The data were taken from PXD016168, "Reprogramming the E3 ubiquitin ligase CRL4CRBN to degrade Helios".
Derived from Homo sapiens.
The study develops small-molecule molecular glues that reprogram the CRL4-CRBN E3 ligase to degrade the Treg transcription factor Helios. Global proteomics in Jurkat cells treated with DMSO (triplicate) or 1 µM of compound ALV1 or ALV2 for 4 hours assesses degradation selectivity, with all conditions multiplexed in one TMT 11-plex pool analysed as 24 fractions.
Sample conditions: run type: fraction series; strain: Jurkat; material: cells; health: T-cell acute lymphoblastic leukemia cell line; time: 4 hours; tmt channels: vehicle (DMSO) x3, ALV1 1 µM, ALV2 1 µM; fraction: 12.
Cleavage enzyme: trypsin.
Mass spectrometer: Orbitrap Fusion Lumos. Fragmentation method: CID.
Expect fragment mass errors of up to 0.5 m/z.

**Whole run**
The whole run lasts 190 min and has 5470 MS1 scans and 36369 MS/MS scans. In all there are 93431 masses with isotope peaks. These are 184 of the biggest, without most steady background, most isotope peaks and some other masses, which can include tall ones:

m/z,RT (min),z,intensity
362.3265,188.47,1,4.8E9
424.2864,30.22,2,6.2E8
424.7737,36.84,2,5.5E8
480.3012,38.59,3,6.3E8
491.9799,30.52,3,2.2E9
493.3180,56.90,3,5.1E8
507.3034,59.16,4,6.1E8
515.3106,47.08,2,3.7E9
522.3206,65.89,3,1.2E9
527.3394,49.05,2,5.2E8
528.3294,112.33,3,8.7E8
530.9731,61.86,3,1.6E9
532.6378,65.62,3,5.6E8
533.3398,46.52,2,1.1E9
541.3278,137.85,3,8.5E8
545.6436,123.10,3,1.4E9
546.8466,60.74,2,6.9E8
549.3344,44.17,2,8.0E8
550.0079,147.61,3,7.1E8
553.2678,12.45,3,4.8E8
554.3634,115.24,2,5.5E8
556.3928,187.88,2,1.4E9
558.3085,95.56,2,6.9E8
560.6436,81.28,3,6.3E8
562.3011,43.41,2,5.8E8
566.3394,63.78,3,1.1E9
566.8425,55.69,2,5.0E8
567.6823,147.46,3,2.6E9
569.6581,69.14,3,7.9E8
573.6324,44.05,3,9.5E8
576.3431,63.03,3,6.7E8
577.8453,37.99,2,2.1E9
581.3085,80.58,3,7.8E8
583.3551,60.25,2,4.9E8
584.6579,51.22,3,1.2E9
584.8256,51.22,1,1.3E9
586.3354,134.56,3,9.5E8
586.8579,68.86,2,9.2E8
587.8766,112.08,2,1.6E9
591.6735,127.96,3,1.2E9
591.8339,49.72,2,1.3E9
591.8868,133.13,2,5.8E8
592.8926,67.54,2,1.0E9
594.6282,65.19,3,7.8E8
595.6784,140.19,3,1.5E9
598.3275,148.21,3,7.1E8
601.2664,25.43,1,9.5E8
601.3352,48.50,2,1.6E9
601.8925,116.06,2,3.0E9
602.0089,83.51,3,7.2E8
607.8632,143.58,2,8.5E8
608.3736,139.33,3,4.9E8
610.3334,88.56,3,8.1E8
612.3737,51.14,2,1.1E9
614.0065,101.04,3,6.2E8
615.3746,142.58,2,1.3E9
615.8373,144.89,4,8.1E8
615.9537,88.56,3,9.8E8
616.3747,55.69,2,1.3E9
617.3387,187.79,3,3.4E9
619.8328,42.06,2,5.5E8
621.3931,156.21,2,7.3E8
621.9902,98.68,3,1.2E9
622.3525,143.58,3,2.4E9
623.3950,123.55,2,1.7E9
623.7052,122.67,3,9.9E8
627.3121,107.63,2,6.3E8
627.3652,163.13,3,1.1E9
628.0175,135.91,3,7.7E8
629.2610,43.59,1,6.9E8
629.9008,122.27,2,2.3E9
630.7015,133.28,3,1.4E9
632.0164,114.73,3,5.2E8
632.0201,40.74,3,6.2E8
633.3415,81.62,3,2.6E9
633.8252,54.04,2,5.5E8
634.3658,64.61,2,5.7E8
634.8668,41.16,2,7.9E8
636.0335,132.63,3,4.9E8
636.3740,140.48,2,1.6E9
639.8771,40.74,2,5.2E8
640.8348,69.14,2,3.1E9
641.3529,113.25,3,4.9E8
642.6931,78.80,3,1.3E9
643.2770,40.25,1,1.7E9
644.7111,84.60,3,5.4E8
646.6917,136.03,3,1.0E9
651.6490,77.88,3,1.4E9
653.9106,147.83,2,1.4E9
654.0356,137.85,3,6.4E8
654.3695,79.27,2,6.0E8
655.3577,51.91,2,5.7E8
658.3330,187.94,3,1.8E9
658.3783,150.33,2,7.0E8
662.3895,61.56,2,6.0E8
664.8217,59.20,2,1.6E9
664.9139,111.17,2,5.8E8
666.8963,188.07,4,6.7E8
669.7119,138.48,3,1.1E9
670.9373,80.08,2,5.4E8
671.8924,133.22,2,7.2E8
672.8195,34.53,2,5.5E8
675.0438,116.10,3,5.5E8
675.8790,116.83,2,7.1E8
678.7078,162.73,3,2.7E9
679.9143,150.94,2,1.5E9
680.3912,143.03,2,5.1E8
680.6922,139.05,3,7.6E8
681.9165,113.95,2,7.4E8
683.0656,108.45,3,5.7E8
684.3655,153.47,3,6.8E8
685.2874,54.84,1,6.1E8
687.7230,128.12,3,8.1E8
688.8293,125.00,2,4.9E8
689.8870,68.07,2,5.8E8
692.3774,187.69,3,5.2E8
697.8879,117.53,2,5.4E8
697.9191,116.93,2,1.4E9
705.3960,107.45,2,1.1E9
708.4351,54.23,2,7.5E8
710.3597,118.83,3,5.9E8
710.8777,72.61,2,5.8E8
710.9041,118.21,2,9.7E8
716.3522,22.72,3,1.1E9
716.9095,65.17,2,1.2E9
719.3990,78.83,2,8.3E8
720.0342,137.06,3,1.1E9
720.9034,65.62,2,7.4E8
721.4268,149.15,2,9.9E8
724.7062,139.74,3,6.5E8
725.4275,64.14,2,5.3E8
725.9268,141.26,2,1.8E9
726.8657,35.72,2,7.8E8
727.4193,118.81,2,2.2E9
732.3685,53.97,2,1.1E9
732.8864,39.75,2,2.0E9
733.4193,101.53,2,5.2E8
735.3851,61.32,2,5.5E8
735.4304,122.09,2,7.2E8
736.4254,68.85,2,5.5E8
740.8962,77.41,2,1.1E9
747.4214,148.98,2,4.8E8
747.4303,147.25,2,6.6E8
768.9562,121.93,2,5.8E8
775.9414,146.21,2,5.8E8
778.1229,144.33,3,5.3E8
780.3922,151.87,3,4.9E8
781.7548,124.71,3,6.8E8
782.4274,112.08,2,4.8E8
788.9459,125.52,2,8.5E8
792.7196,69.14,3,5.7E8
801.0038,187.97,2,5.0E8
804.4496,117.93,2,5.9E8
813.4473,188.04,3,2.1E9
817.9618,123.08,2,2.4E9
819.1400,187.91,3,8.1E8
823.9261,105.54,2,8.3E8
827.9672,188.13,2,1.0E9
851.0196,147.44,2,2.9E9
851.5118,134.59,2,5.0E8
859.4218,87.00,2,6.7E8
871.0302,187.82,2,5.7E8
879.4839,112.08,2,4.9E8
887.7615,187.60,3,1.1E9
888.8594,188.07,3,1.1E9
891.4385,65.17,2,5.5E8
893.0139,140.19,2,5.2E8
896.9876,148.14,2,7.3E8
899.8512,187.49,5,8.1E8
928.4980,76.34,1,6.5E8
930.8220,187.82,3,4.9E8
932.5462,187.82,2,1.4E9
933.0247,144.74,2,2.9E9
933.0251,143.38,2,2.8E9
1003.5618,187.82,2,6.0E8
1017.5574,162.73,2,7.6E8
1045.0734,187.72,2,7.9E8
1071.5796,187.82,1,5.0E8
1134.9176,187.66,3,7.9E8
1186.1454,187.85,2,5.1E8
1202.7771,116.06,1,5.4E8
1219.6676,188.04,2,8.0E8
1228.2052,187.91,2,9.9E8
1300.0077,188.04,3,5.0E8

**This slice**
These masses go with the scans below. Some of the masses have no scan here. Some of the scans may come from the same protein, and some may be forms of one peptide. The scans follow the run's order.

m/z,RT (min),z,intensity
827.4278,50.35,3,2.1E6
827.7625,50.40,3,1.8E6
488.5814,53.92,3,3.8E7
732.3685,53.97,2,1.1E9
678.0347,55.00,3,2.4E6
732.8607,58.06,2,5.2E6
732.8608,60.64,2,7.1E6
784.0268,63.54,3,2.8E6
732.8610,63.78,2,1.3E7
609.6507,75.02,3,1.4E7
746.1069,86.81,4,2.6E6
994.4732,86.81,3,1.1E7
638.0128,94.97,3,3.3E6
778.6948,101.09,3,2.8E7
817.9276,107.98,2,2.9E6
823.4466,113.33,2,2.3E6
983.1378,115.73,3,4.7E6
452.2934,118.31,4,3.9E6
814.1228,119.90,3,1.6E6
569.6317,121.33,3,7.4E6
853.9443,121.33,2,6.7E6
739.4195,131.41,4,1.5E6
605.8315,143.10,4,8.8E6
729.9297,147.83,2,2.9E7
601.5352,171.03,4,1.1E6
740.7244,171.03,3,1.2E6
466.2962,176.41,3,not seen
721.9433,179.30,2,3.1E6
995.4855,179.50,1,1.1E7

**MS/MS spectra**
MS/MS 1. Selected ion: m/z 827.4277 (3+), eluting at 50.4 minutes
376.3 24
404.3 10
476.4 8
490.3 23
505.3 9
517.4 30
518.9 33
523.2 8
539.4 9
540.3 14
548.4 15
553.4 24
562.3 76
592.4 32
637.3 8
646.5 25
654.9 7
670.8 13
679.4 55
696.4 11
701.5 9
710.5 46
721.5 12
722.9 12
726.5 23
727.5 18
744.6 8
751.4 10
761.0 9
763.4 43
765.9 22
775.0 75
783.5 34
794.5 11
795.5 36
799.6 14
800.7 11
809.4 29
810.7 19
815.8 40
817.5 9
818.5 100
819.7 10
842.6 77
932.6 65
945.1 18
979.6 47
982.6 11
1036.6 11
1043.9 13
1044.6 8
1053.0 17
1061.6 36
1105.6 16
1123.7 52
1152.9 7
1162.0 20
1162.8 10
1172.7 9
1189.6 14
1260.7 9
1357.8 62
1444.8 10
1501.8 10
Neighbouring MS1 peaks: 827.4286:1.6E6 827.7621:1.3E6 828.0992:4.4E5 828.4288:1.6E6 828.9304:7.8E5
Candidate: [+229.1629]-SSLPLDHGSPAQENPESEK[+229.1629] (prob. 99%)
Source protein: DENN domain-containing protein 4C (DENND4C, Q5VZ89)
Fragment matches: 376.3 [y1 +K[+229.1629]] | 505.3 [y2 +E] | 592.4 [y3 +S] | 721.5 [y4 +E] | 818.5 [y5 +P] | 932.6 [y6 +N] | 1061.6 [y7 +E] | 1189.6 [y8 +Q] | 1260.7 [y9 +A] | 1357.8 [y10 +P] | 679.4 [y10²⁺] | 1444.8 [y11 +S] | 722.9 [y11²⁺] | 1501.8 [y12 +G] | 751.4 [y12²⁺] | 982.6 [y16²⁺] | 404.3 [b2 +[+229.1629]-SS] | 517.4 [b3 +L] | 842.6 [b6 +PLD] | 979.6 [b7 +H] | 490.3 [b7²⁺] | 1036.6 [b8 +G] | 518.9 [b8²⁺] | 1123.7 [b9 +S] | 562.3 [b9²⁺] | 646.5 [b11²⁺ +PA] | 710.5 [b12²⁺ +Q] | 775.0 [b13²⁺ +E] | 945.1 [b16²⁺ +NPE] | 1053.0 [b18²⁺ +SE] | 1172.7 [y8-NH3] | 1105.6 [b9-H2O] | 553.4 [b9-H2O²⁺] | 701.5 [b12-H2O²⁺]

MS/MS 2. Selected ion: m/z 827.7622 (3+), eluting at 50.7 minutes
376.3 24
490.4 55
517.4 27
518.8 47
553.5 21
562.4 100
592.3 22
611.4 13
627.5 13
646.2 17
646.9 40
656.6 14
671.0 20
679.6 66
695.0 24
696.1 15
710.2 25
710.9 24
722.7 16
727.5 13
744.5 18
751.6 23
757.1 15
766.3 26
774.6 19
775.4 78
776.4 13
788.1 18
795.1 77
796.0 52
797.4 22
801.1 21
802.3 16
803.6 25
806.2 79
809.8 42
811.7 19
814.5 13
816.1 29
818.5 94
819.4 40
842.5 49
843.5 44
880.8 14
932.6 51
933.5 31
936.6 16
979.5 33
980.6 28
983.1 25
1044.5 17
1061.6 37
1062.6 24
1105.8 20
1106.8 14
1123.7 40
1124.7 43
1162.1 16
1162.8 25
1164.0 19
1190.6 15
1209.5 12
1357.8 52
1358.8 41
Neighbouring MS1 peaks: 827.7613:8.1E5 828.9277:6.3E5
Candidate: [+229.1629]-SSLPLDHGSPAQENPESEK[+229.1629] as its M+1 isotope (prob. 98%)
Source protein: DENN domain-containing protein 4C (DENND4C, Q5VZ89)
Fragment matches: 376.3 [y1 +K[+229.1629]] | 592.3 [y3 +SE] | 818.5 [y5 +PE] | 932.6 [y6 +N] | 1061.6 [y7 +E] | 1357.8 [y10 +PAQ] | 679.6 [y10²⁺] | 751.6 [y12²⁺ +GS] | 517.4 [b3 +[+229.1629]-SSL] | 727.5 [b5 +PL] | 842.5 [b6 +D] | 979.5 [b7 +H] | 490.4 [b7²⁺] | 518.8 [b8²⁺ +G] | 1123.7 [b9 +S] | 562.4 [b9²⁺] | 880.8 [b15²⁺] | 553.5 [b9-H2O²⁺] | 819.4 [y5 iso1] | 933.5 [y6 iso1] | 1062.6 [y7 iso1] | 1358.8 [y10 iso1]

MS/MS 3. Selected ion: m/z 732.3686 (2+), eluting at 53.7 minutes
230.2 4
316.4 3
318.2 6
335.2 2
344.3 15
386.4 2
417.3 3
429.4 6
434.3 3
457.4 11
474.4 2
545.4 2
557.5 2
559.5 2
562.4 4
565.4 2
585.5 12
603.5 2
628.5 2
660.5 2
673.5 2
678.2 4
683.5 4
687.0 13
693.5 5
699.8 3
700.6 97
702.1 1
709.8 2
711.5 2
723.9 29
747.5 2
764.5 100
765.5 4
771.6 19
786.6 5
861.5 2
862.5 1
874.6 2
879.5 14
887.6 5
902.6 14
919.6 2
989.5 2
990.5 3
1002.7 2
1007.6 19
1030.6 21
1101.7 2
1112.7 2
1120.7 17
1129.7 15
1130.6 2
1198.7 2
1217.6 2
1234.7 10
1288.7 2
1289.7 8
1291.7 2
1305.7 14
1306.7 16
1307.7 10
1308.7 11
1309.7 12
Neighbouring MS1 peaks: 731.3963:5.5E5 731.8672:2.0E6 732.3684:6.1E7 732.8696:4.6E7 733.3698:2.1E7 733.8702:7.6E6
Candidate: [+229.1629]-NLQDAMQVC[+57.0215]R (prob. 99%)
Source protein: T-complex protein 1 subunit gamma (CCT3, P49368)
Fragment matches: 335.2 [y2 +C[+57.0215]R] | 434.3 [y3 +V] | 562.4 [y4 +Q] | 693.5 [y5 +M] | 764.5 [y6 +A] | 879.5 [y7 +D] | 1007.6 [y8 +Q] | 1120.7 [y9 +L] | 344.3 [b1 +[+229.1629]-N] | 457.4 [b2 +L] | 585.5 [b3 +Q] | 700.6 [b4 +D] | 771.6 [b5 +A] | 902.6 [b6 +M] | 1030.6 [b7 +Q] | 1129.7 [b8 +V] | 1289.7 [b9 +C[+57.0215]] | 318.2 [y2-NH3] | 417.3 [y3-NH3] | 545.4 [y4-NH3] | 990.5 [y8-NH3] | 683.5 [b4-NH3] | 316.4 [a1] | 429.4 [a2] | 557.5 [a3] | 765.5 [y6 iso1] | 1130.6 [b8 iso1]

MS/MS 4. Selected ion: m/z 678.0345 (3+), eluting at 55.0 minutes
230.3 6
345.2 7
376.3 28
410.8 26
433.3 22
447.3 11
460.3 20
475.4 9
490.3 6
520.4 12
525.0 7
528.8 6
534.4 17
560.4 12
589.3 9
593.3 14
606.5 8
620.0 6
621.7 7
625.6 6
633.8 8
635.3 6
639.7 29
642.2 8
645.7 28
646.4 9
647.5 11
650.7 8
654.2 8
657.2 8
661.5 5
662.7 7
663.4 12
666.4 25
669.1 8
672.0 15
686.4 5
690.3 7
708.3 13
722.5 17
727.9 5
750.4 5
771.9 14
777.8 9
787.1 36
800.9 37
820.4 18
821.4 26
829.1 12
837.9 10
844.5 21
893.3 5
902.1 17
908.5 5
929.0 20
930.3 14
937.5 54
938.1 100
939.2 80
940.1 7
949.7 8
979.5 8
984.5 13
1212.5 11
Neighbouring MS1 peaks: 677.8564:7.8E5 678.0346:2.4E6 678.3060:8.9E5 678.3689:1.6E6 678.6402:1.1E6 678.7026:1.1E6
Candidate: [+229.1629]-DDETMYVESK[+229.1629]K[+229.1629] (prob. 99%)
Source protein: Actin-related protein 2/3 complex subunit 2 (ARPC2, O15144)
Fragment matches: 376.3 [y1 +K[+229.1629]] | 410.8 [y3²⁺ +SK[+229.1629]] | 949.7 [y4 +E] | 475.4 [y4²⁺] | 606.5 [y6²⁺ +YV] | 722.5 [y8²⁺ +TM] | 787.1 [y9²⁺ +E] | 844.5 [y10²⁺ +D] | 345.2 [b1 +[+229.1629]-D] | 460.3 [b2 +D] | 589.3 [b3 +E] | 690.3 [b4 +T] | 821.4 [b5 +M] | 984.5 [b6 +Y] | 1212.5 [b8 +VE] | 650.7 [b9²⁺ +S] | 829.1 [b10²⁺ +K[+229.1629]]

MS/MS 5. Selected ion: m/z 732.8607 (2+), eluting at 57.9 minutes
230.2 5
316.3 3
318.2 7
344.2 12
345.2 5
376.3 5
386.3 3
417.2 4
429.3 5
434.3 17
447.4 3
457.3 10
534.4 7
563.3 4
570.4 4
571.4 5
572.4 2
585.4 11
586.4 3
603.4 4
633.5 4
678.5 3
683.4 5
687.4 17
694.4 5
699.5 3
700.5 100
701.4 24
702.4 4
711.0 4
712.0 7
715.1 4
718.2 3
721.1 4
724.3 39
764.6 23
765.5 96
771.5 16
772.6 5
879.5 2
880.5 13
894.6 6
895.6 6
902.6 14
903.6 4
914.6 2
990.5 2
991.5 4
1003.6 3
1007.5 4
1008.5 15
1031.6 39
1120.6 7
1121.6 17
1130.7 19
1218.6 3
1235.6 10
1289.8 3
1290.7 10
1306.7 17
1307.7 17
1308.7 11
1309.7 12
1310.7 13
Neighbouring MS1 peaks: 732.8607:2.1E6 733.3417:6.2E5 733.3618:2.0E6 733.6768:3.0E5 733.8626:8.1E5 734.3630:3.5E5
Against scan 3, the neutral mass is about 0.98 Da heavier. Recurring here: scan 3's b1, b2, b3, b4, b5, b6 and y3.
Candidate: [+229.1629]-NLQDAMQ[+0.9840]VC[+57.0215]R (prob. 99%)
Source protein: T-complex protein 1 subunit gamma (CCT3, P49368)
Fragment matches: 434.3 [y3 +VC[+57.0215]R] | 563.3 [y4 +Q[+0.9840]] | 694.4 [y5 +M] | 765.5 [y6 +A] | 880.5 [y7 +D] | 1008.5 [y8 +Q] | 1121.6 [y9 +L] | 344.2 [b1 +[+229.1629]-N] | 457.3 [b2 +L] | 585.4 [b3 +Q] | 700.5 [b4 +D] | 771.5 [b5 +A] | 902.6 [b6 +M] | 1031.6 [b7 +Q[+0.9840]] | 1130.7 [b8 +V] | 1290.7 [b9 +C[+57.0215]] | 318.2 [y2-NH3] | 417.2 [y3-NH3] | 990.5 [y8-H2O] | 991.5 [y8-NH3] | 683.4 [b4-NH3] | 316.3 [a1] | 429.3 [a2] | 1003.6 [a7] | 724.3 [prec-H2O²⁺] | 586.4 [b3 iso1] | 701.4 [b4 iso1] | 772.6 [b5 iso1] | 903.6 [b6 iso1]

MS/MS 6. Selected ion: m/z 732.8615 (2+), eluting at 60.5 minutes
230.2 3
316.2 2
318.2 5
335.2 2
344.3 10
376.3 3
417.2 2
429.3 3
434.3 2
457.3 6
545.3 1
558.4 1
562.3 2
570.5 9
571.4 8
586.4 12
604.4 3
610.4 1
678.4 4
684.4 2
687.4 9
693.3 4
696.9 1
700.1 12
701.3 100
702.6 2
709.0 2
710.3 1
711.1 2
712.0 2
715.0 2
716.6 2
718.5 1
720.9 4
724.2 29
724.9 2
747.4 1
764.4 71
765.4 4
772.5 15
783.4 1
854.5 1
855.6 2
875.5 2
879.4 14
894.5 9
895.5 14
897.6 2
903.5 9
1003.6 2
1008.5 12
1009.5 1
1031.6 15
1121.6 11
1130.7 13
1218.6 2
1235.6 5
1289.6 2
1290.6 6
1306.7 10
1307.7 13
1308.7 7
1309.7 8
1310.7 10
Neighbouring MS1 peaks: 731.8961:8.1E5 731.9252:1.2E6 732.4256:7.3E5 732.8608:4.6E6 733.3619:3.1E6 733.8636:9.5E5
Same precursor as scan 5, but 3 min later. A modification may sit on another residue here, which would move the fragments between the two sites. The peaks in common include scan 5's b1, b2, b7, b8, b9, y3, y8 and y9.
Candidate: [+229.1629]-NLQ[+0.9840]DAMQVC[+57.0215]R (prob. 99%)
Source protein: T-complex protein 1 subunit gamma (CCT3, P49368)
Fragment matches: 335.2 [y2 +C[+57.0215]R] | 434.3 [y3 +V] | 562.3 [y4 +Q] | 693.3 [y5 +M] | 764.4 [y6 +A] | 879.4 [y7 +D] | 1008.5 [y8 +Q[+0.9840]] | 1121.6 [y9 +L] | 344.3 [b1 +[+229.1629]-N] | 457.3 [b2 +L] | 586.4 [b3 +Q[+0.9840]] | 701.3 [b4 +D] | 772.5 [b5 +A] | 903.5 [b6 +M] | 1031.6 [b7 +Q] | 1130.7 [b8 +V] | 1290.6 [b9 +C[+57.0215]] | 318.2 [y2-NH3] | 684.4 [b4-NH3] | 316.2 [a1] | 429.3 [a2] | 558.4 [a3] | 1003.6 [a7] | 724.2 [prec-H2O²⁺] | 765.4 [y6 iso1] | 1009.5 [y8 iso1]

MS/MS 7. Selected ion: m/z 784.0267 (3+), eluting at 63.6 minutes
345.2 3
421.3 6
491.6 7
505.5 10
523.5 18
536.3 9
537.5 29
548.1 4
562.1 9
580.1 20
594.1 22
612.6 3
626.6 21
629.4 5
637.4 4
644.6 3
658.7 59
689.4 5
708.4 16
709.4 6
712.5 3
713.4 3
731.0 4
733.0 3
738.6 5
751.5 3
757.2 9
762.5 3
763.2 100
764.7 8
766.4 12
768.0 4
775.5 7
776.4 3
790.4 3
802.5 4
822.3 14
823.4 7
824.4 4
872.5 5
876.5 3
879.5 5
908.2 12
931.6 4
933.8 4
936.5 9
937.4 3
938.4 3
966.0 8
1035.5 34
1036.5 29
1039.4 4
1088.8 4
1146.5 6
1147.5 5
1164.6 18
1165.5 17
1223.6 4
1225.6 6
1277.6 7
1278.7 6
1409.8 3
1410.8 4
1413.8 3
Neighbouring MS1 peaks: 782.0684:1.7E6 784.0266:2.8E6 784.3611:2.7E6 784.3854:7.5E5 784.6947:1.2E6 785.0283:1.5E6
Candidate: [+229.1629]-AAASVM[+15.9949]C[+57.0215]HIEPDDGDDFVR (prob. 99%)
Source protein: Testis-expressed protein 30 (TEX30, Q5JUR7)
Fragment matches: 421.3 [y3 +FVR] | 536.3 [y4 +D] | 708.4 [y6 +GD] | 1035.5 [y9 +PDD] | 1164.6 [y10 +E] | 1277.6 [y11 +I] | 629.4 [b5] | 936.5 [b7 +M[+15.9949]C[+57.0215]] | 537.5 [b8²⁺ +H] | 594.1 [b9²⁺ +I] | 658.7 [b10²⁺ +E] | 822.3 [b13²⁺ +PDD] | 908.2 [b15²⁺ +GD] | 1146.5 [y10-H2O] | 709.4 [y6 iso1] | 937.4 [b7 iso1] | 1278.7 [y11 iso1]

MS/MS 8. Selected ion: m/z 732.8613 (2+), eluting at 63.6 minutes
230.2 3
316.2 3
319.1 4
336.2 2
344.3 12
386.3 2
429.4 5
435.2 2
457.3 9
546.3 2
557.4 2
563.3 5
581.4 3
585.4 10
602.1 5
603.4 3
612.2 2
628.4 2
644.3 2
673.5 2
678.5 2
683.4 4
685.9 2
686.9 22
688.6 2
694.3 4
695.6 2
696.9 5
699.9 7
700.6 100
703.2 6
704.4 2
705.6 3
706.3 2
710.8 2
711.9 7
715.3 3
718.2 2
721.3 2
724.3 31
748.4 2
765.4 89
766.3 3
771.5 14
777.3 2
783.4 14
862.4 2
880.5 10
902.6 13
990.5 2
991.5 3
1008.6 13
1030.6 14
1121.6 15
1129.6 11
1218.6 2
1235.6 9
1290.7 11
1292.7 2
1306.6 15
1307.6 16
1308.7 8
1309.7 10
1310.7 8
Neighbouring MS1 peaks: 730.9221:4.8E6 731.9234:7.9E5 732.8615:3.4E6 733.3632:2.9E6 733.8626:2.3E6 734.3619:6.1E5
Same precursor as scan 6, but 3 min later. A modification may sit on another residue here, which would move the fragments between the two sites. Shared peaks include scan 6's b1, b2, b9, y8 and y9.
Candidate: [+229.1629]-NLQDAMQ[+0.9840]VC[+57.0215]R (prob. 60%) or [+229.1629]-NLQDAMQVC[+57.0215]R[+0.9840] (prob. 25%)
Localization is not certain.
Source protein: T-complex protein 1 subunit gamma (CCT3, P49368)
Fragment matches, taking the likeliest candidate: 563.3 [y4] | 694.3 [y5 +M] | 765.4 [y6 +A] | 880.5 [y7 +D] | 1008.6 [y8 +Q] | 1121.6 [y9 +L] | 344.3 [b1 +[+229.1629]-N] | 457.3 [b2 +L] | 585.4 [b3 +Q] | 700.6 [b4 +D] | 771.5 [b5 +A] | 902.6 [b6 +M] | 1290.7 [b9 +Q[+0.9840]VC[+57.0215]] | 990.5 [y8-H2O] | 991.5 [y8-NH3] | 683.4 [b4-NH3] | 316.2 [a1] | 429.4 [a2] | 557.4 [a3] | 724.3 [prec-H2O²⁺] | 766.3 [y6 iso1]

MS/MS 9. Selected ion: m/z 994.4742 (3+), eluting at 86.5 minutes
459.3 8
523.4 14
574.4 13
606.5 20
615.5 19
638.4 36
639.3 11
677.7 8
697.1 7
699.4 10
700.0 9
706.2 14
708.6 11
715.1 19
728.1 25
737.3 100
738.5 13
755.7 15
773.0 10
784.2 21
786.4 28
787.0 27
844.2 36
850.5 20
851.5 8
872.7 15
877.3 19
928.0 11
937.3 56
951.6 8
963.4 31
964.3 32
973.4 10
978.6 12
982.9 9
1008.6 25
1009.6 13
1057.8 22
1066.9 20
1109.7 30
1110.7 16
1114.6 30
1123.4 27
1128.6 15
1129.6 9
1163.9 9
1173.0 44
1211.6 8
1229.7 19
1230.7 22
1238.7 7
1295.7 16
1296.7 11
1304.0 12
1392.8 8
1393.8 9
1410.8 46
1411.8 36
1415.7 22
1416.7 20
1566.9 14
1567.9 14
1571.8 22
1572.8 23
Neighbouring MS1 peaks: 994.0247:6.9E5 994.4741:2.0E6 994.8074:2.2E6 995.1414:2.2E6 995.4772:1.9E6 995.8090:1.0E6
Candidate: [+229.1629]-HTQENC[+57.0215]ETWGVN[+0.9840]GETGTLVDM[+15.9949]K[+229.1629] (prob. 95%)
Source protein: T-complex protein 1 subunit gamma (CCT3, P49368)
Fragment matches: 523.4 [y2 +M[+15.9949]K[+229.1629]] | 638.4 [y3 +D] | 850.5 [y5 +LV] | 951.6 [y6 +T] | 1008.6 [y7 +G] | 1109.7 [y8 +T] | 1238.7 [y9 +E] | 1295.7 [y10 +G] | 1410.8 [y11 +N[+0.9840]] | 706.2 [y11²⁺] | 755.7 [y12²⁺ +V] | 1566.9 [y13 +G] | 784.2 [y13²⁺] | 877.3 [y14²⁺ +W] | 1128.6 [b7] | 1229.7 [b8 +T] | 615.5 [b8²⁺] | 1415.7 [b9 +W] | 708.6 [b9²⁺] | 1571.8 [b11 +GV] | 786.4 [b11²⁺] | 844.2 [b12²⁺ +N[+0.9840]] | 872.7 [b13²⁺ +G] | 937.3 [b14²⁺ +E] | 1173.0 [b19²⁺] | 1392.8 [y11-H2O] | 697.1 [y11-H2O²⁺] | 1211.6 [b8-H2O] | 978.6 [b15-H2O²⁺] | 737.3 [y4 or b10²⁺] | 639.3 [y3 iso1] | 851.5 [y5 iso1] | 1009.6 [y7 iso1] | 1110.7 [y8 iso1] | 1129.6 [b7 iso1] | 1296.7 [y10 iso1] | 1411.8 [y11 iso1] | 1416.7 [b9 iso1] | 1567.9 [y13 iso1] | 1572.8 [b11 iso1]

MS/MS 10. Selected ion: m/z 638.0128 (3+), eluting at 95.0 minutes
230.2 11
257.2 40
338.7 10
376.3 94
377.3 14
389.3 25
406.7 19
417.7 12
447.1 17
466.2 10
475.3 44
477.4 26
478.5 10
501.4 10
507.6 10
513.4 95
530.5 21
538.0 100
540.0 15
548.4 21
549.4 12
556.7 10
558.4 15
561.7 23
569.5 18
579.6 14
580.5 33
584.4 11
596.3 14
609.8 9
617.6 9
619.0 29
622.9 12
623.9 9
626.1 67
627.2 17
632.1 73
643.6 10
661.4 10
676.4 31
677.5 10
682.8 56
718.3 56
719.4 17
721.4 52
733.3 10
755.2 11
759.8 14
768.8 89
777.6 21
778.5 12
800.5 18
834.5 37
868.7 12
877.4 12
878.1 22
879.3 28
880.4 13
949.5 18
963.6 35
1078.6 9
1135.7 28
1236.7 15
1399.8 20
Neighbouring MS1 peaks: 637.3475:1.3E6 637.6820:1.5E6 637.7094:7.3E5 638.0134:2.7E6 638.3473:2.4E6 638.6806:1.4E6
Candidate: [+229.1629]-SALGYLEGDTYHK[+229.1629] (prob. 99%)
Source protein: Protein timeless homolog (TIMELESS, Q9UNS1)
Fragment matches: 376.3 [y1 +K[+229.1629]] | 513.4 [y2 +H] | 257.2 [y2²⁺] | 676.4 [y3 +Y] | 777.6 [y4 +T] | 389.3 [y4²⁺] | 949.5 [y6 +GD] | 475.3 [y6²⁺] | 1078.6 [y7 +E] | 540.0 [y7²⁺] | 596.3 [y8²⁺ +L] | 501.4 [b3 +[+229.1629]-SAL] | 558.4 [b4 +G] | 721.4 [b5 +Y] | 834.5 [b6 +L] | 417.7 [b6²⁺] | 963.6 [b7 +E] | 1135.7 [b9 +GD] | 1236.7 [b10 +T] | 619.0 [b10²⁺] | 1399.8 [b11 +Y] | 768.8 [b12²⁺ +H] | 632.1 [prec-H2O³⁺] | 377.3 [y1 iso1] | 677.5 [y3 iso1] | 778.5 [y4 iso1]

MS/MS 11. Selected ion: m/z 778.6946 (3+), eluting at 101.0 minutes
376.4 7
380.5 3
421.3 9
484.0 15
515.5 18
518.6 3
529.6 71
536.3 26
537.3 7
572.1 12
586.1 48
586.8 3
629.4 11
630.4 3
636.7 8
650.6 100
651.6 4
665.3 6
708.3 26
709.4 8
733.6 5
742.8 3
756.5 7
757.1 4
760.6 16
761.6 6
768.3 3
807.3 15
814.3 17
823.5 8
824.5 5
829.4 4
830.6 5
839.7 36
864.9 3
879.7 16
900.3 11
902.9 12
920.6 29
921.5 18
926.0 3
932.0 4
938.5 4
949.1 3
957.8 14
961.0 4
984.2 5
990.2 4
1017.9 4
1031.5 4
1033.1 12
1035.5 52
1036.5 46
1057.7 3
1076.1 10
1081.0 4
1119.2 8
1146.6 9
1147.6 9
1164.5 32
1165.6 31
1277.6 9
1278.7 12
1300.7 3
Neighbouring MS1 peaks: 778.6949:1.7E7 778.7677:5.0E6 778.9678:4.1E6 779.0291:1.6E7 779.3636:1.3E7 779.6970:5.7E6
Compared with scan 7, the neutral mass is about 16.00 Da lighter. The peaks in common include scan 7's b5, y3, y4, y6, y9, y10 and y11. Shifted by that mass, divided by the ion's charge: scan 7's b7 to 920.6, b8²⁺ to 529.6, b9²⁺ to 586.1, b10²⁺ to 650.6, b13²⁺ to 814.3.
Candidate: [+229.1629]-AAASVMC[+57.0215]HIEPDDGDDFVR (prob. 99%)
Source protein: Testis-expressed protein 30 (TEX30, Q5JUR7)
Fragment matches: 421.3 [y3 +FVR] | 536.3 [y4 +D] | 708.3 [y6 +GD] | 823.5 [y7 +D] | 938.5 [y8 +D] | 1035.5 [y9 +P] | 1164.5 [y10 +E] | 1277.6 [y11 +I] | 902.9 [y15²⁺] | 629.4 [b5] | 760.6 [b6 +M] | 920.6 [b7 +C[+57.0215]] | 1057.7 [b8 +H] | 529.6 [b8²⁺] | 586.1 [b9²⁺ +I] | 650.6 [b10²⁺ +E] | 756.5 [b12²⁺ +PD] | 814.3 [b13²⁺ +D] | 900.3 [b15²⁺ +GD] | 957.8 [b16²⁺ +D] | 537.3 [y4 iso1] | 709.4 [y6 iso1] | 761.6 [b6 iso1] | 824.5 [y7 iso1] | 921.5 [b7 iso1]

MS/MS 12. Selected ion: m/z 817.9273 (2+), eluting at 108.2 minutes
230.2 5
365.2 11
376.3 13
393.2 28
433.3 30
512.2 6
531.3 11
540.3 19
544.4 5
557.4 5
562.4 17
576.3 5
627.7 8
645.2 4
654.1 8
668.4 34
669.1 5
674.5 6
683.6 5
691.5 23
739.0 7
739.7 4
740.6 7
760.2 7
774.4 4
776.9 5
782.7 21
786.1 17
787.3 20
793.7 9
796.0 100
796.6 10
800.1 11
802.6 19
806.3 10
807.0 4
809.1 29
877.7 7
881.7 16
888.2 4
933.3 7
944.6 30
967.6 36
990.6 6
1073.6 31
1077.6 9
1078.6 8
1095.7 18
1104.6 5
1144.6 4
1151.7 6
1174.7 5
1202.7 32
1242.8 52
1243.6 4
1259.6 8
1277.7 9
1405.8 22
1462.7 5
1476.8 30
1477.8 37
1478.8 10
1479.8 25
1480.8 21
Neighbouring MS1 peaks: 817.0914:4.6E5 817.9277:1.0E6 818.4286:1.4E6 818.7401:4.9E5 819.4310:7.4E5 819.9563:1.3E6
Candidate: [+229.1629]-YFQFQ[+0.9840]EEGK[+229.1629] (prob. 95%)
Source protein: Actin-related protein 2/3 complex subunit 2 (ARPC2, O15144)
Fragment matches: 376.3 [y1 +K[+229.1629]] | 433.3 [y2 +G] | 562.4 [y3 +E] | 691.5 [y4 +E] | 967.6 [y6 +FQ[+0.9840]] | 1095.7 [y7 +Q] | 1242.8 [y8 +F] | 393.2 [b1 +[+229.1629]-Y] | 540.3 [b2 +F] | 668.4 [b3 +Q] | 944.6 [b5 +FQ[+0.9840]] | 1073.6 [b6 +E] | 1202.7 [b7 +E] | 1259.6 [b8 +G] | 544.4 [y3-H2O] | 674.5 [y4-NH3] | 802.6 [y5-H2O] | 1077.6 [y7-H2O] | 365.2 [a1] | 1174.7 [a7] | 809.1 [prec-H2O²⁺] | 1243.6 [y8 iso1]

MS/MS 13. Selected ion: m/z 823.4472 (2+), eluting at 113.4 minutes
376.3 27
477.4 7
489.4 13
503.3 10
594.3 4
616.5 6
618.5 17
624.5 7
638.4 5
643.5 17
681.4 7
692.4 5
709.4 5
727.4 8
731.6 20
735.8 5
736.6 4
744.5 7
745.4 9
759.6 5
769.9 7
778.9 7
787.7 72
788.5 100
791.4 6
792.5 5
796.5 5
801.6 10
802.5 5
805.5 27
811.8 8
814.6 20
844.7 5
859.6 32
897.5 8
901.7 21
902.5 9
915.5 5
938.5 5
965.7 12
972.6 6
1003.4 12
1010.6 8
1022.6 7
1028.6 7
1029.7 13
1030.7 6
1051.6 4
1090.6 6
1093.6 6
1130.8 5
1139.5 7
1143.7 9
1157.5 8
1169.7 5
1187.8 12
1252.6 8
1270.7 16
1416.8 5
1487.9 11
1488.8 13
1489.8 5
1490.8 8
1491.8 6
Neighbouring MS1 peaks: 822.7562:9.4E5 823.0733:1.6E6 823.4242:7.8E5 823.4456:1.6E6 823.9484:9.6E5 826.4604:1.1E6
Candidate: EDDVGTGAGLLEIK[+229.1629] (prob. 99%)
Source protein: T-complex protein 1 subunit gamma (CCT3, P49368)
Fragment matches: 376.3 [y1 +K[+229.1629]] | 489.4 [y2 +I] | 618.5 [y3 +E] | 731.6 [y4 +L] | 844.7 [y5 +L] | 901.7 [y6 +G] | 972.6 [y7 +A] | 1029.7 [y8 +G] | 1130.8 [y9 +T] | 1187.8 [y10 +G] | 594.3 [y10²⁺] | 745.4 [b8] | 915.5 [b10 +GL] | 1028.6 [b11 +L] | 1157.5 [b12 +E] | 1270.7 [b13 +I] | 1169.7 [y10-H2O] | 727.4 [b8-H2O] | 897.5 [b10-H2O] | 1010.6 [b11-H2O] | 1252.6 [b13-H2O] | 814.6 [prec-H2O²⁺] | 902.5 [y6 iso1] | 1030.7 [y8 iso1]

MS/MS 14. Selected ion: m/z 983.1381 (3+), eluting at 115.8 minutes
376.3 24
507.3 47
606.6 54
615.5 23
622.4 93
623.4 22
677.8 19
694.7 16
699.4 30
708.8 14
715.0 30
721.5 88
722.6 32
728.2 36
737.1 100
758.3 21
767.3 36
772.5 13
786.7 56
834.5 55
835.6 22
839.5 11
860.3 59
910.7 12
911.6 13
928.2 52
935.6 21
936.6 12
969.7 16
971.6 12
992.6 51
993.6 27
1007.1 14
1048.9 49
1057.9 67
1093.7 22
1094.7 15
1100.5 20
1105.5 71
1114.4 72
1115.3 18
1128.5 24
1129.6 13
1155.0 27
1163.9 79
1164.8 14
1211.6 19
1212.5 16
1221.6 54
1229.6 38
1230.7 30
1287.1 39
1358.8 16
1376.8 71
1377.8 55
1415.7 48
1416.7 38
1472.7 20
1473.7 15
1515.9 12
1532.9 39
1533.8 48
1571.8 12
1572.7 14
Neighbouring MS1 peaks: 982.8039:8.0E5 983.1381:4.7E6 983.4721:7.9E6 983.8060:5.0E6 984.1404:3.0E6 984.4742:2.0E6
Against scan 9, the neutral mass is about 34.01 Da lighter. Shared peaks include scan 9's b7, b8, b8²⁺, b9, b11 and b11²⁺. Shifted by that mass, divided by the ion's charge: scan 9's y11 to 1376.8, y13 to 1532.9, y13²⁺ to 767.3, y14²⁺ to 860.3.
Candidate: [+229.1629]-HTQENC[+57.0215]ETWGVN[-17.0265]GETGTLVDMK[+229.1629] (prob. 70%)
Source protein: T-complex protein 1 subunit gamma (CCT3, P49368), if the peptide is right
Fragment matches: 376.3 [y1 +K[+229.1629]] | 507.3 [y2 +M] | 622.4 [y3 +D] | 721.5 [y4 +V] | 834.5 [y5 +L] | 935.6 [y6 +T] | 992.6 [y7 +G] | 1093.7 [y8 +T] | 1376.8 [y11 +N[-17.0265]GE] | 1532.9 [y13 +GV] | 767.3 [y13²⁺] | 860.3 [y14²⁺ +W] | 910.7 [y15²⁺ +T] | 839.5 [b5] | 1128.5 [b7 +C[+57.0215]E] | 1229.6 [b8 +T] | 615.5 [b8²⁺] | 1415.7 [b9 +W] | 1472.7 [b10 +G] | 737.1 [b10²⁺] | 1571.8 [b11 +V] | 786.7 [b11²⁺] | 928.2 [b14²⁺ +N[-17.0265]GE] | 1007.1 [b16²⁺ +TG] | 1057.9 [b17²⁺ +T] | 1114.4 [b18²⁺ +L] | 1163.9 [b19²⁺ +V] | 1287.1 [b21²⁺ +DM] | 1358.8 [y11-H2O] | 1515.9 [y13-NH3] | 1211.6 [b8-H2O] | 969.7 [b15-H2O²⁺] | 623.4 [y3 iso1] | 722.6 [y4 iso1] | 835.6 [y5 iso1] | 936.6 [y6 iso1] | 993.6 [y7 iso1] | 1094.7 [y8 iso1] | 1129.6 [b7 iso1] | 1212.5 [b8-H2O iso1] | 1230.7 [b8 iso1] | 1377.8 [y11 iso1] | 1416.7 [b9 iso1] | 1473.7 [b10 iso1]

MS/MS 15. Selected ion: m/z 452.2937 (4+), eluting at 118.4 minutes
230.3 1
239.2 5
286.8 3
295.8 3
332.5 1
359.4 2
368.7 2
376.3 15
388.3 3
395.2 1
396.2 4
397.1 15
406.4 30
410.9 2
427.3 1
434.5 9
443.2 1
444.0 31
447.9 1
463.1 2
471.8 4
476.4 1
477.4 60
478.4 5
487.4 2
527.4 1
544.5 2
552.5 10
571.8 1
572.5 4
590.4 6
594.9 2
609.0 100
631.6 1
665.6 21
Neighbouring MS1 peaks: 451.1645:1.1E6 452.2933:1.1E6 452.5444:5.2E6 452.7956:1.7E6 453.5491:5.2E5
Candidate: [+229.1629]-LLAHRPWLITK[+229.1629] (prob. 99%)
Source protein: Sestrin-2 (SESN2, P58004) (or a close relative)
Fragment matches: 376.3 [y1 +K[+229.1629]] | 477.4 [y2 +T] | 239.2 [y2²⁺] | 590.4 [y3 +I] | 295.8 [y3²⁺] | 552.5 [b7²⁺] | 609.0 [b8²⁺ +L] | 406.4 [b8³⁺] | 665.6 [b9²⁺ +I] | 444.0 [b9³⁺] | 478.4 [y2 iso1]

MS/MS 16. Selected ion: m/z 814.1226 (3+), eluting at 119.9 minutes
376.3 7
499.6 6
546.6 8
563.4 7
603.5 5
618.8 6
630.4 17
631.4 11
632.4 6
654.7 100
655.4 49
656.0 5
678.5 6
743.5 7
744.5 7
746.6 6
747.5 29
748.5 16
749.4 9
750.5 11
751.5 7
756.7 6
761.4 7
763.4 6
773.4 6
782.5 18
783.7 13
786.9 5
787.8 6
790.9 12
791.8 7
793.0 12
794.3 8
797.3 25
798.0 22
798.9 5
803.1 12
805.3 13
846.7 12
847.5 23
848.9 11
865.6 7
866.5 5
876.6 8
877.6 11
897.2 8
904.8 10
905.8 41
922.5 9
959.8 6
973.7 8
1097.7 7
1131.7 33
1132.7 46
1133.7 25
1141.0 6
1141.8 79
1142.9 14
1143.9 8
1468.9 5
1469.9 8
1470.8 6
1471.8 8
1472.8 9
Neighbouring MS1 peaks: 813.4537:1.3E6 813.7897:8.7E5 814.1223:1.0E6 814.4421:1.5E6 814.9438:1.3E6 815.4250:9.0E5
Candidate: no peptide assigned

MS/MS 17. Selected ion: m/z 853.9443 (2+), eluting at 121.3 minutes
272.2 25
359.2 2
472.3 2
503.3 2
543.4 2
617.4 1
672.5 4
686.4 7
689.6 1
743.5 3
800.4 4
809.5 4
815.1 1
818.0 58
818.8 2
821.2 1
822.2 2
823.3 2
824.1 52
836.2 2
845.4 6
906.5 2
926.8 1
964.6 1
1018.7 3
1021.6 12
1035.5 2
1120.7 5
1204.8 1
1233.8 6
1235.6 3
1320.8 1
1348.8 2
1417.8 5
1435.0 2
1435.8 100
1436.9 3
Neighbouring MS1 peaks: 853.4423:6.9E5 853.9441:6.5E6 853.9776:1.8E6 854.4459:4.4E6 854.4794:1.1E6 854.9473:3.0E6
Candidate: [+229.1629]-EIAEAYDVLSDPR (prob. 99%)
Source protein: DnaJ homolog subfamily B member 1 (DNAJB1, P25685)
Fragment matches: 272.2 [y2 +PR] | 686.4 [y6] | 1035.5 [y9 +AYD] | 1235.6 [y11 +AE] | 359.2 [b1 +[+229.1629]-E] | 543.4 [b3 +IA] | 672.5 [b4 +E] | 743.5 [b5 +A] | 906.5 [b6 +Y] | 1021.6 [b7 +D] | 1120.7 [b8 +V] | 1233.8 [b9 +L] | 1320.8 [b10 +S] | 1435.8 [b11 +D] | 1018.7 [y9-NH3] | 1417.8 [b11-H2O] | 1436.9 [b11 iso1]

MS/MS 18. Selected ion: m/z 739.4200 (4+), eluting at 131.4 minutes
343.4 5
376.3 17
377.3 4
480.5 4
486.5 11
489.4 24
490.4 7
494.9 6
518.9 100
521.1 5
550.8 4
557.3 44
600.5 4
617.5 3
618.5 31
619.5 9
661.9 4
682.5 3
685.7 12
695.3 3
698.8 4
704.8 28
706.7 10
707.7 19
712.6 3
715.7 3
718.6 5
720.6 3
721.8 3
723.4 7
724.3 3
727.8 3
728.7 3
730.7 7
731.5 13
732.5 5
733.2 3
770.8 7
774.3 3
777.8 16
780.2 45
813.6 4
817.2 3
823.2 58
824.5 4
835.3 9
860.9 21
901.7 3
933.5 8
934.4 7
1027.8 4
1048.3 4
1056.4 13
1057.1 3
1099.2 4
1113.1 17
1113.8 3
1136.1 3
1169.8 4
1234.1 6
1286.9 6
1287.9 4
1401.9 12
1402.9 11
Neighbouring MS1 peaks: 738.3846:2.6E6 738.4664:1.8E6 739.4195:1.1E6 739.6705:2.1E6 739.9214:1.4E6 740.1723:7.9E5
Compared with scan 13, this peptide measures about 1308.77 Da heavier. Shared peaks include scan 13's y1, y2, y3 and y4.
Candidate: [+229.1629]-IVSRPEELREDDVGTGAGLLEIK[+229.1629] (prob. 99%)
Source protein: T-complex protein 1 subunit gamma (CCT3, P49368)
Fragment matches: 376.3 [y1 +K[+229.1629]] | 489.4 [y2 +I] | 618.5 [y3 +E] | 731.5 [y4 +L] | 1286.9 [y11] | 1401.9 [y12 +D] | 777.8 [b11²⁺] | 518.9 [b11³⁺] | 835.3 [b12²⁺ +D] | 557.3 [b12³⁺] | 1027.8 [b17²⁺] | 1056.4 [b18²⁺ +G] | 704.8 [b18³⁺] | 1113.1 [b19²⁺ +L] | 780.2 [b20³⁺ +L] | 860.9 [b22³⁺ +EI] | 600.5 [y3-H2O] | 1113.8 [y9-NH3] | 685.7 [b17³⁺ or b4] | 823.2 [b21³⁺ or y14²⁺] | 377.3 [y1 iso1] | 490.4 [y2 iso1] | 619.5 [y3 iso1] | 732.5 [y4 iso1] | 1287.9 [y11 iso1] | 1402.9 [y12 iso1]

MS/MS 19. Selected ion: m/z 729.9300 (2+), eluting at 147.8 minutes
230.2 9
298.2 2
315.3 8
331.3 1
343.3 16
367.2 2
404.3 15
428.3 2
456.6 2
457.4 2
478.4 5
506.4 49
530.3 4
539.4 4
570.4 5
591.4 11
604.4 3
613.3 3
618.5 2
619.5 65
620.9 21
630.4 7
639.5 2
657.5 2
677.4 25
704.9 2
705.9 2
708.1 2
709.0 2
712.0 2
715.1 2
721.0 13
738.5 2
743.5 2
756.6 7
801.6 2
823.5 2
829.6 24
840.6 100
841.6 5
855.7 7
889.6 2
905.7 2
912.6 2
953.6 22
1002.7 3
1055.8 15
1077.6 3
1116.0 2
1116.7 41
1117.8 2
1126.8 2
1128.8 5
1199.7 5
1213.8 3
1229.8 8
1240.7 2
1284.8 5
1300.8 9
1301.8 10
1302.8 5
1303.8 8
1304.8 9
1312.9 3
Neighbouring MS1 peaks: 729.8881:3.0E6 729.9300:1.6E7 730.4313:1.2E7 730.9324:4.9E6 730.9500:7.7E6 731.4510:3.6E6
Candidate: [+229.1629]-LYIPLPEASAR (prob. 99%)
Source protein: Fidgetin-like protein 1 (FIGNL1, Q6PIW4)
Fragment matches: 404.3 [y4] | 630.4 [y6 +PE] | 840.6 [y8 +PL] | 953.6 [y9 +I] | 1116.7 [y10 +Y] | 343.3 [b1 +[+229.1629]-L] | 506.4 [b2 +Y] | 619.5 [b3 +I] | 829.6 [b5 +PL] | 1055.8 [b7 +PE] | 1126.8 [b8 +A] | 1213.8 [b9 +S] | 1284.8 [b10 +A] | 613.3 [y6-NH3] | 823.5 [y8-NH3] | 478.4 [a2] | 591.4 [a3] | 801.6 [a5] | 721.0 [prec-H2O²⁺] | 841.6 [y8 iso1] | 1117.8 [y10 iso1]

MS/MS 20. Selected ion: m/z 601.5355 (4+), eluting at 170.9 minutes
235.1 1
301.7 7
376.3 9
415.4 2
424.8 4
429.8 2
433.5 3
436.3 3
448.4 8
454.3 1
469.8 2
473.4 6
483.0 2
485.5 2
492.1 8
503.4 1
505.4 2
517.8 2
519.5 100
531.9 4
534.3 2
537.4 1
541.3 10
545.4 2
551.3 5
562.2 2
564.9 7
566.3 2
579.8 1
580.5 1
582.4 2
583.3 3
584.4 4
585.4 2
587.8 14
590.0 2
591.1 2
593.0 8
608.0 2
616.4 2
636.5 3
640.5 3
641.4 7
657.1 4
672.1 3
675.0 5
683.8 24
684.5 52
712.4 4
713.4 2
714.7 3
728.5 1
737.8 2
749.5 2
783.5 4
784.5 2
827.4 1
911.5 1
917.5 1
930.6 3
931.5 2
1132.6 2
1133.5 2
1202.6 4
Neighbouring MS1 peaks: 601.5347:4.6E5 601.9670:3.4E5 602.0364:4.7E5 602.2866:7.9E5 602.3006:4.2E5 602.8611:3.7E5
Candidate: [+229.1629]-SYTFHGDPHAMFAEFFGGR (prob. 99%)
Source protein: DnaJ homolog subfamily B member 1 (DNAJB1, P25685)
Fragment matches: 436.3 [y4] | 583.3 [y5 +F] | 712.4 [y6 +E] | 783.5 [y7 +A] | 930.6 [y8 +F] | 683.8 [y12²⁺] | 433.5 [b5²⁺] | 519.5 [b7²⁺ +GD] | 672.1 [b10²⁺ +PHA] | 448.4 [b10³⁺] | 492.1 [b11³⁺ +M] | 541.3 [b12³⁺ +F] | 713.4 [y6 iso1] | 784.5 [y7 iso1] | 931.5 [y8 iso1]

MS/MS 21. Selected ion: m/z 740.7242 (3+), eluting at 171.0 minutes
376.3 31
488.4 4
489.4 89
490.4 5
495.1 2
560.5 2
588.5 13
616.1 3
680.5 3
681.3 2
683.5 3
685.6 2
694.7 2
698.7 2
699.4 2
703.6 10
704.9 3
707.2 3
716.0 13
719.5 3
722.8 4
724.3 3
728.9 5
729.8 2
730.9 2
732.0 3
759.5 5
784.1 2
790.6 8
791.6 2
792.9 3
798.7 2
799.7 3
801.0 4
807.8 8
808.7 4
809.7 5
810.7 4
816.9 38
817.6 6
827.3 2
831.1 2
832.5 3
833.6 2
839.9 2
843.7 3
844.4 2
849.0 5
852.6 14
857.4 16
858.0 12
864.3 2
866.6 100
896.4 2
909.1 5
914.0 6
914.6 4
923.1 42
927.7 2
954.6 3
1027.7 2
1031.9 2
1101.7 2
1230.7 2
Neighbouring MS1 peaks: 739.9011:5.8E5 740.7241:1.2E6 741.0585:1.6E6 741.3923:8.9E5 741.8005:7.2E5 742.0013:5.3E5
Candidate: FSQMLHPIFEEASDVIK[+229.1629] (prob. 99%)
Source protein: Endoplasmic reticulum resident protein 44 (ERP44, Q9BS26)
Fragment matches: 376.3 [y1 +K[+229.1629]] | 489.4 [y2 +I] | 588.5 [y3 +V] | 703.6 [y4 +D] | 790.6 [y5 +S] | 560.5 [y8²⁺ +EEA] | 954.6 [b8] | 1230.7 [b10 +FE] | 680.5 [b11²⁺ +E] | 716.0 [b12²⁺ +A] | 759.5 [b13²⁺ +S] | 816.9 [b14²⁺ +D] | 866.6 [b15²⁺ +V] | 923.1 [b16²⁺ +I] | 843.7 [y6-H2O] | 857.4 [b15-H2O²⁺] | 490.4 [y2 iso1] | 791.6 [y5 iso1]

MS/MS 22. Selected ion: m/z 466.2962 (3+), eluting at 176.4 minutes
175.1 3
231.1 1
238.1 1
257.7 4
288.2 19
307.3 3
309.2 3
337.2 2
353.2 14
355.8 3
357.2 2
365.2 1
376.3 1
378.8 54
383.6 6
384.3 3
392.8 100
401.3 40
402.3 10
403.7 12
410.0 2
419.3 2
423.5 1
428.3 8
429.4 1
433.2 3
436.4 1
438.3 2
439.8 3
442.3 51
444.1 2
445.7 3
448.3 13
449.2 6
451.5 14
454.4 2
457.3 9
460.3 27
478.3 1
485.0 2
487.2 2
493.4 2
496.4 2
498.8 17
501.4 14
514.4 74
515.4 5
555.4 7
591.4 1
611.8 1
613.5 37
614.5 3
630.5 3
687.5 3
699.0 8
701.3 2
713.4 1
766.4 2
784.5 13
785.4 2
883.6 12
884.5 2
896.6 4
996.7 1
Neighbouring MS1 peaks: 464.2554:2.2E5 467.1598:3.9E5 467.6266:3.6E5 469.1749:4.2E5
Candidate: [+229.1629]-TAVET[-18.0106]AVLLLR (prob. 90%)
Source protein: T-complex protein 1 subunit gamma (CCT3, P49368)
Fragment matches: 175.1 [y1 +R] | 288.2 [y2 +L] | 401.3 [y3 +L] | 514.4 [y4 +L] | 257.7 [y4²⁺] | 613.5 [y5 +V] | 307.3 [y5²⁺] | 896.6 [y8 +ET[-18.0106]A] | 501.4 [b3 +[+229.1629]-TAV] | 630.5 [b4 +E] | 357.2 [b5²⁺ +T[-18.0106]] | 784.5 [b6 +A] | 392.8 [b6²⁺] | 883.6 [b7 +V] | 442.3 [b7²⁺] | 996.7 [b8 +L] | 555.4 [b9²⁺ +L] | 766.4 [b6-H2O] | 460.3 [prec-H2O³⁺] | 515.4 [y4 iso1] | 614.5 [y5 iso1] | 785.4 [b6 iso1] | 884.5 [b7 iso1]

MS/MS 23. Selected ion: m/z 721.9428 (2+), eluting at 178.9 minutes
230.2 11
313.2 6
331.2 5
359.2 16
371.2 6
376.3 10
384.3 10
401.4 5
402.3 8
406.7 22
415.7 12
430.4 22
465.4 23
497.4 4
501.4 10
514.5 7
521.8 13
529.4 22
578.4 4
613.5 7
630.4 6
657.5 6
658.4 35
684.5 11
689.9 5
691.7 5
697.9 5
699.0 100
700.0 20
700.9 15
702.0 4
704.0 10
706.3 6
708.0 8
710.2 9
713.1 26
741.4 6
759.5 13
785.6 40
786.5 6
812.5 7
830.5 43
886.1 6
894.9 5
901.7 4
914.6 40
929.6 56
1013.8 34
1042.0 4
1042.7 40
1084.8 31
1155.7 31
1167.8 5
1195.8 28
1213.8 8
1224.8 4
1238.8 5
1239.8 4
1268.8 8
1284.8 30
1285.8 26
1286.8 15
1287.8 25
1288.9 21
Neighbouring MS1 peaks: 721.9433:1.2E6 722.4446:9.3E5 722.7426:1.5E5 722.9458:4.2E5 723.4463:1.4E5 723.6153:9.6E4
Compared with scan 22, this peptide measures about 46.00 Da heavier. The peaks in common include scan 22's y3, y4 and y5. Moved by the same mass: that scan's b6 to 830.5, b7 to 929.6, b8 to 1042.7.
Candidate: [+229.1629]-T[+27.9949]AVETAVLLLR (prob. 90%)
Source protein: T-complex protein 1 subunit gamma (CCT3, P49368)
Fragment matches: 401.4 [y3 +LLR] | 514.5 [y4 +L] | 613.5 [y5 +V] | 684.5 [y6 +A] | 785.6 [y7 +T] | 914.6 [y8 +E] | 1013.8 [y9 +V] | 1084.8 [y10 +A] | 359.2 [b1 +[+229.1629]-T[+27.9949]] | 430.4 [b2 +A] | 529.4 [b3 +V] | 658.4 [b4 +E] | 759.5 [b5 +T] | 830.5 [b6 +A] | 929.6 [b7 +V] | 1042.7 [b8 +L] | 1155.7 [b9 +L] | 1268.8 [b10 +L] | 497.4 [y4-NH3] | 741.4 [b5-H2O] | 812.5 [b6-H2O] | 331.2 [a1] | 402.3 [a2] | 501.4 [a3] | 630.4 [a4] | 901.7 [a7] | 384.3 [y3-NH3 or y7-H2O²⁺] | 713.1 [prec-H2O²⁺] | 786.5 [y7 iso1]

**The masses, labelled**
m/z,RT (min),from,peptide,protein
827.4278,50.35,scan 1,[+229.1629]-SSLPLDHGSPAQENPESEK[+229.1629],DENND4C
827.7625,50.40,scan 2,[+229.1629]-SSLPLDHGSPAQENPESEK[+229.1629] as its M+1 isotope,DENND4C
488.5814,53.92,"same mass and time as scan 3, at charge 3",[+229.1629]-NLQDAMQVC[+57.0215]R,CCT3
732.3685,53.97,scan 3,[+229.1629]-NLQDAMQVC[+57.0215]R,CCT3
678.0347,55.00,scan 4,[+229.1629]-DDETMYVESK[+229.1629]K[+229.1629],ARPC2
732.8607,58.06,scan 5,[+229.1629]-NLQDAMQ[+0.9840]VC[+57.0215]R,CCT3
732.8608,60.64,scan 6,[+229.1629]-NLQ[+0.9840]DAMQVC[+57.0215]R,CCT3
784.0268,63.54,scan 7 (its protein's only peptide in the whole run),[+229.1629]-AAASVM[+15.9949]C[+57.0215]HIEPDDGDDFVR,TEX30 (rests on one peptide)
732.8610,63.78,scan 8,[+229.1629]-NLQDAMQ[+0.9840]VC[+57.0215]R (site uncertain),CCT3
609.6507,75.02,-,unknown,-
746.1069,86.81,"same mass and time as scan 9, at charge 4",[+229.1629]-HTQENC[+57.0215]ETWGVN[+0.9840]GETGTLVDM[+15.9949]K[+229.1629],CCT3
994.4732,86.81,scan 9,[+229.1629]-HTQENC[+57.0215]ETWGVN[+0.9840]GETGTLVDM[+15.9949]K[+229.1629],CCT3
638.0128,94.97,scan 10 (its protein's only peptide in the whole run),[+229.1629]-SALGYLEGDTYHK[+229.1629],TIMELESS (rests on one peptide)
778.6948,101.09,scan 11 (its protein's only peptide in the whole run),[+229.1629]-AAASVMC[+57.0215]HIEPDDGDDFVR,TEX30 (rests on one peptide)
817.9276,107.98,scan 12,[+229.1629]-YFQFQ[+0.9840]EEGK[+229.1629],ARPC2
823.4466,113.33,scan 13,EDDVGTGAGLLEIK[+229.1629],CCT3
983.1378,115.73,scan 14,[+229.1629]-HTQENC[+57.0215]ETWGVN[-17.0265]GETGTLVDMK[+229.1629] (uncertain),"CCT3, if the peptide is right"
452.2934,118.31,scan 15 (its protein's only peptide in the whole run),[+229.1629]-LLAHRPWLITK[+229.1629],SESN2 (or a close relative) (rests on one peptide)
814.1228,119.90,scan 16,unknown,-
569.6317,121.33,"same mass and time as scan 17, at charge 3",[+229.1629]-EIAEAYDVLSDPR,DNAJB1
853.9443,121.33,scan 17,[+229.1629]-EIAEAYDVLSDPR,DNAJB1
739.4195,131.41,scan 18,[+229.1629]-IVSRPEELREDDVGTGAGLLEIK[+229.1629],CCT3
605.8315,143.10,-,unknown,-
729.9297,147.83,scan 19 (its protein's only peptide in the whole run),[+229.1629]-LYIPLPEASAR,FIGNL1 (rests on one peptide)
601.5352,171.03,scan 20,[+229.1629]-SYTFHGDPHAMFAEFFGGR,DNAJB1
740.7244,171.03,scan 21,FSQMLHPIFEEASDVIK[+229.1629],ERP44
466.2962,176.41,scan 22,[+229.1629]-TAVET[-18.0106]AVLLLR,CCT3
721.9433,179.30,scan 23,[+229.1629]-T[+27.9949]AVETAVLLLR,CCT3
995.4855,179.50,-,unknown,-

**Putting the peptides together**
- Scans 3, 5, 6, 8, 9, 13, 18, 22 and 23: 5 peptides of T-complex protein 1 subunit gamma (CCT3, P49368). These scans cover residues 331-353, 390-399, 470-491 and 508-518 of its 545 residues. Scan 14 may belong here too.
- Scans 4 and 12: 2 peptides of Actin-related protein 2/3 complex subunit 2 (ARPC2, O15144). These scans cover residues 128-136 and 148-158 of its 300 residues.
- Scans 17 and 20: 2 peptides of DnaJ homolog subfamily B member 1 (DNAJB1, P25685). These scans cover residues 47-59 and 91-109 of its 340 residues.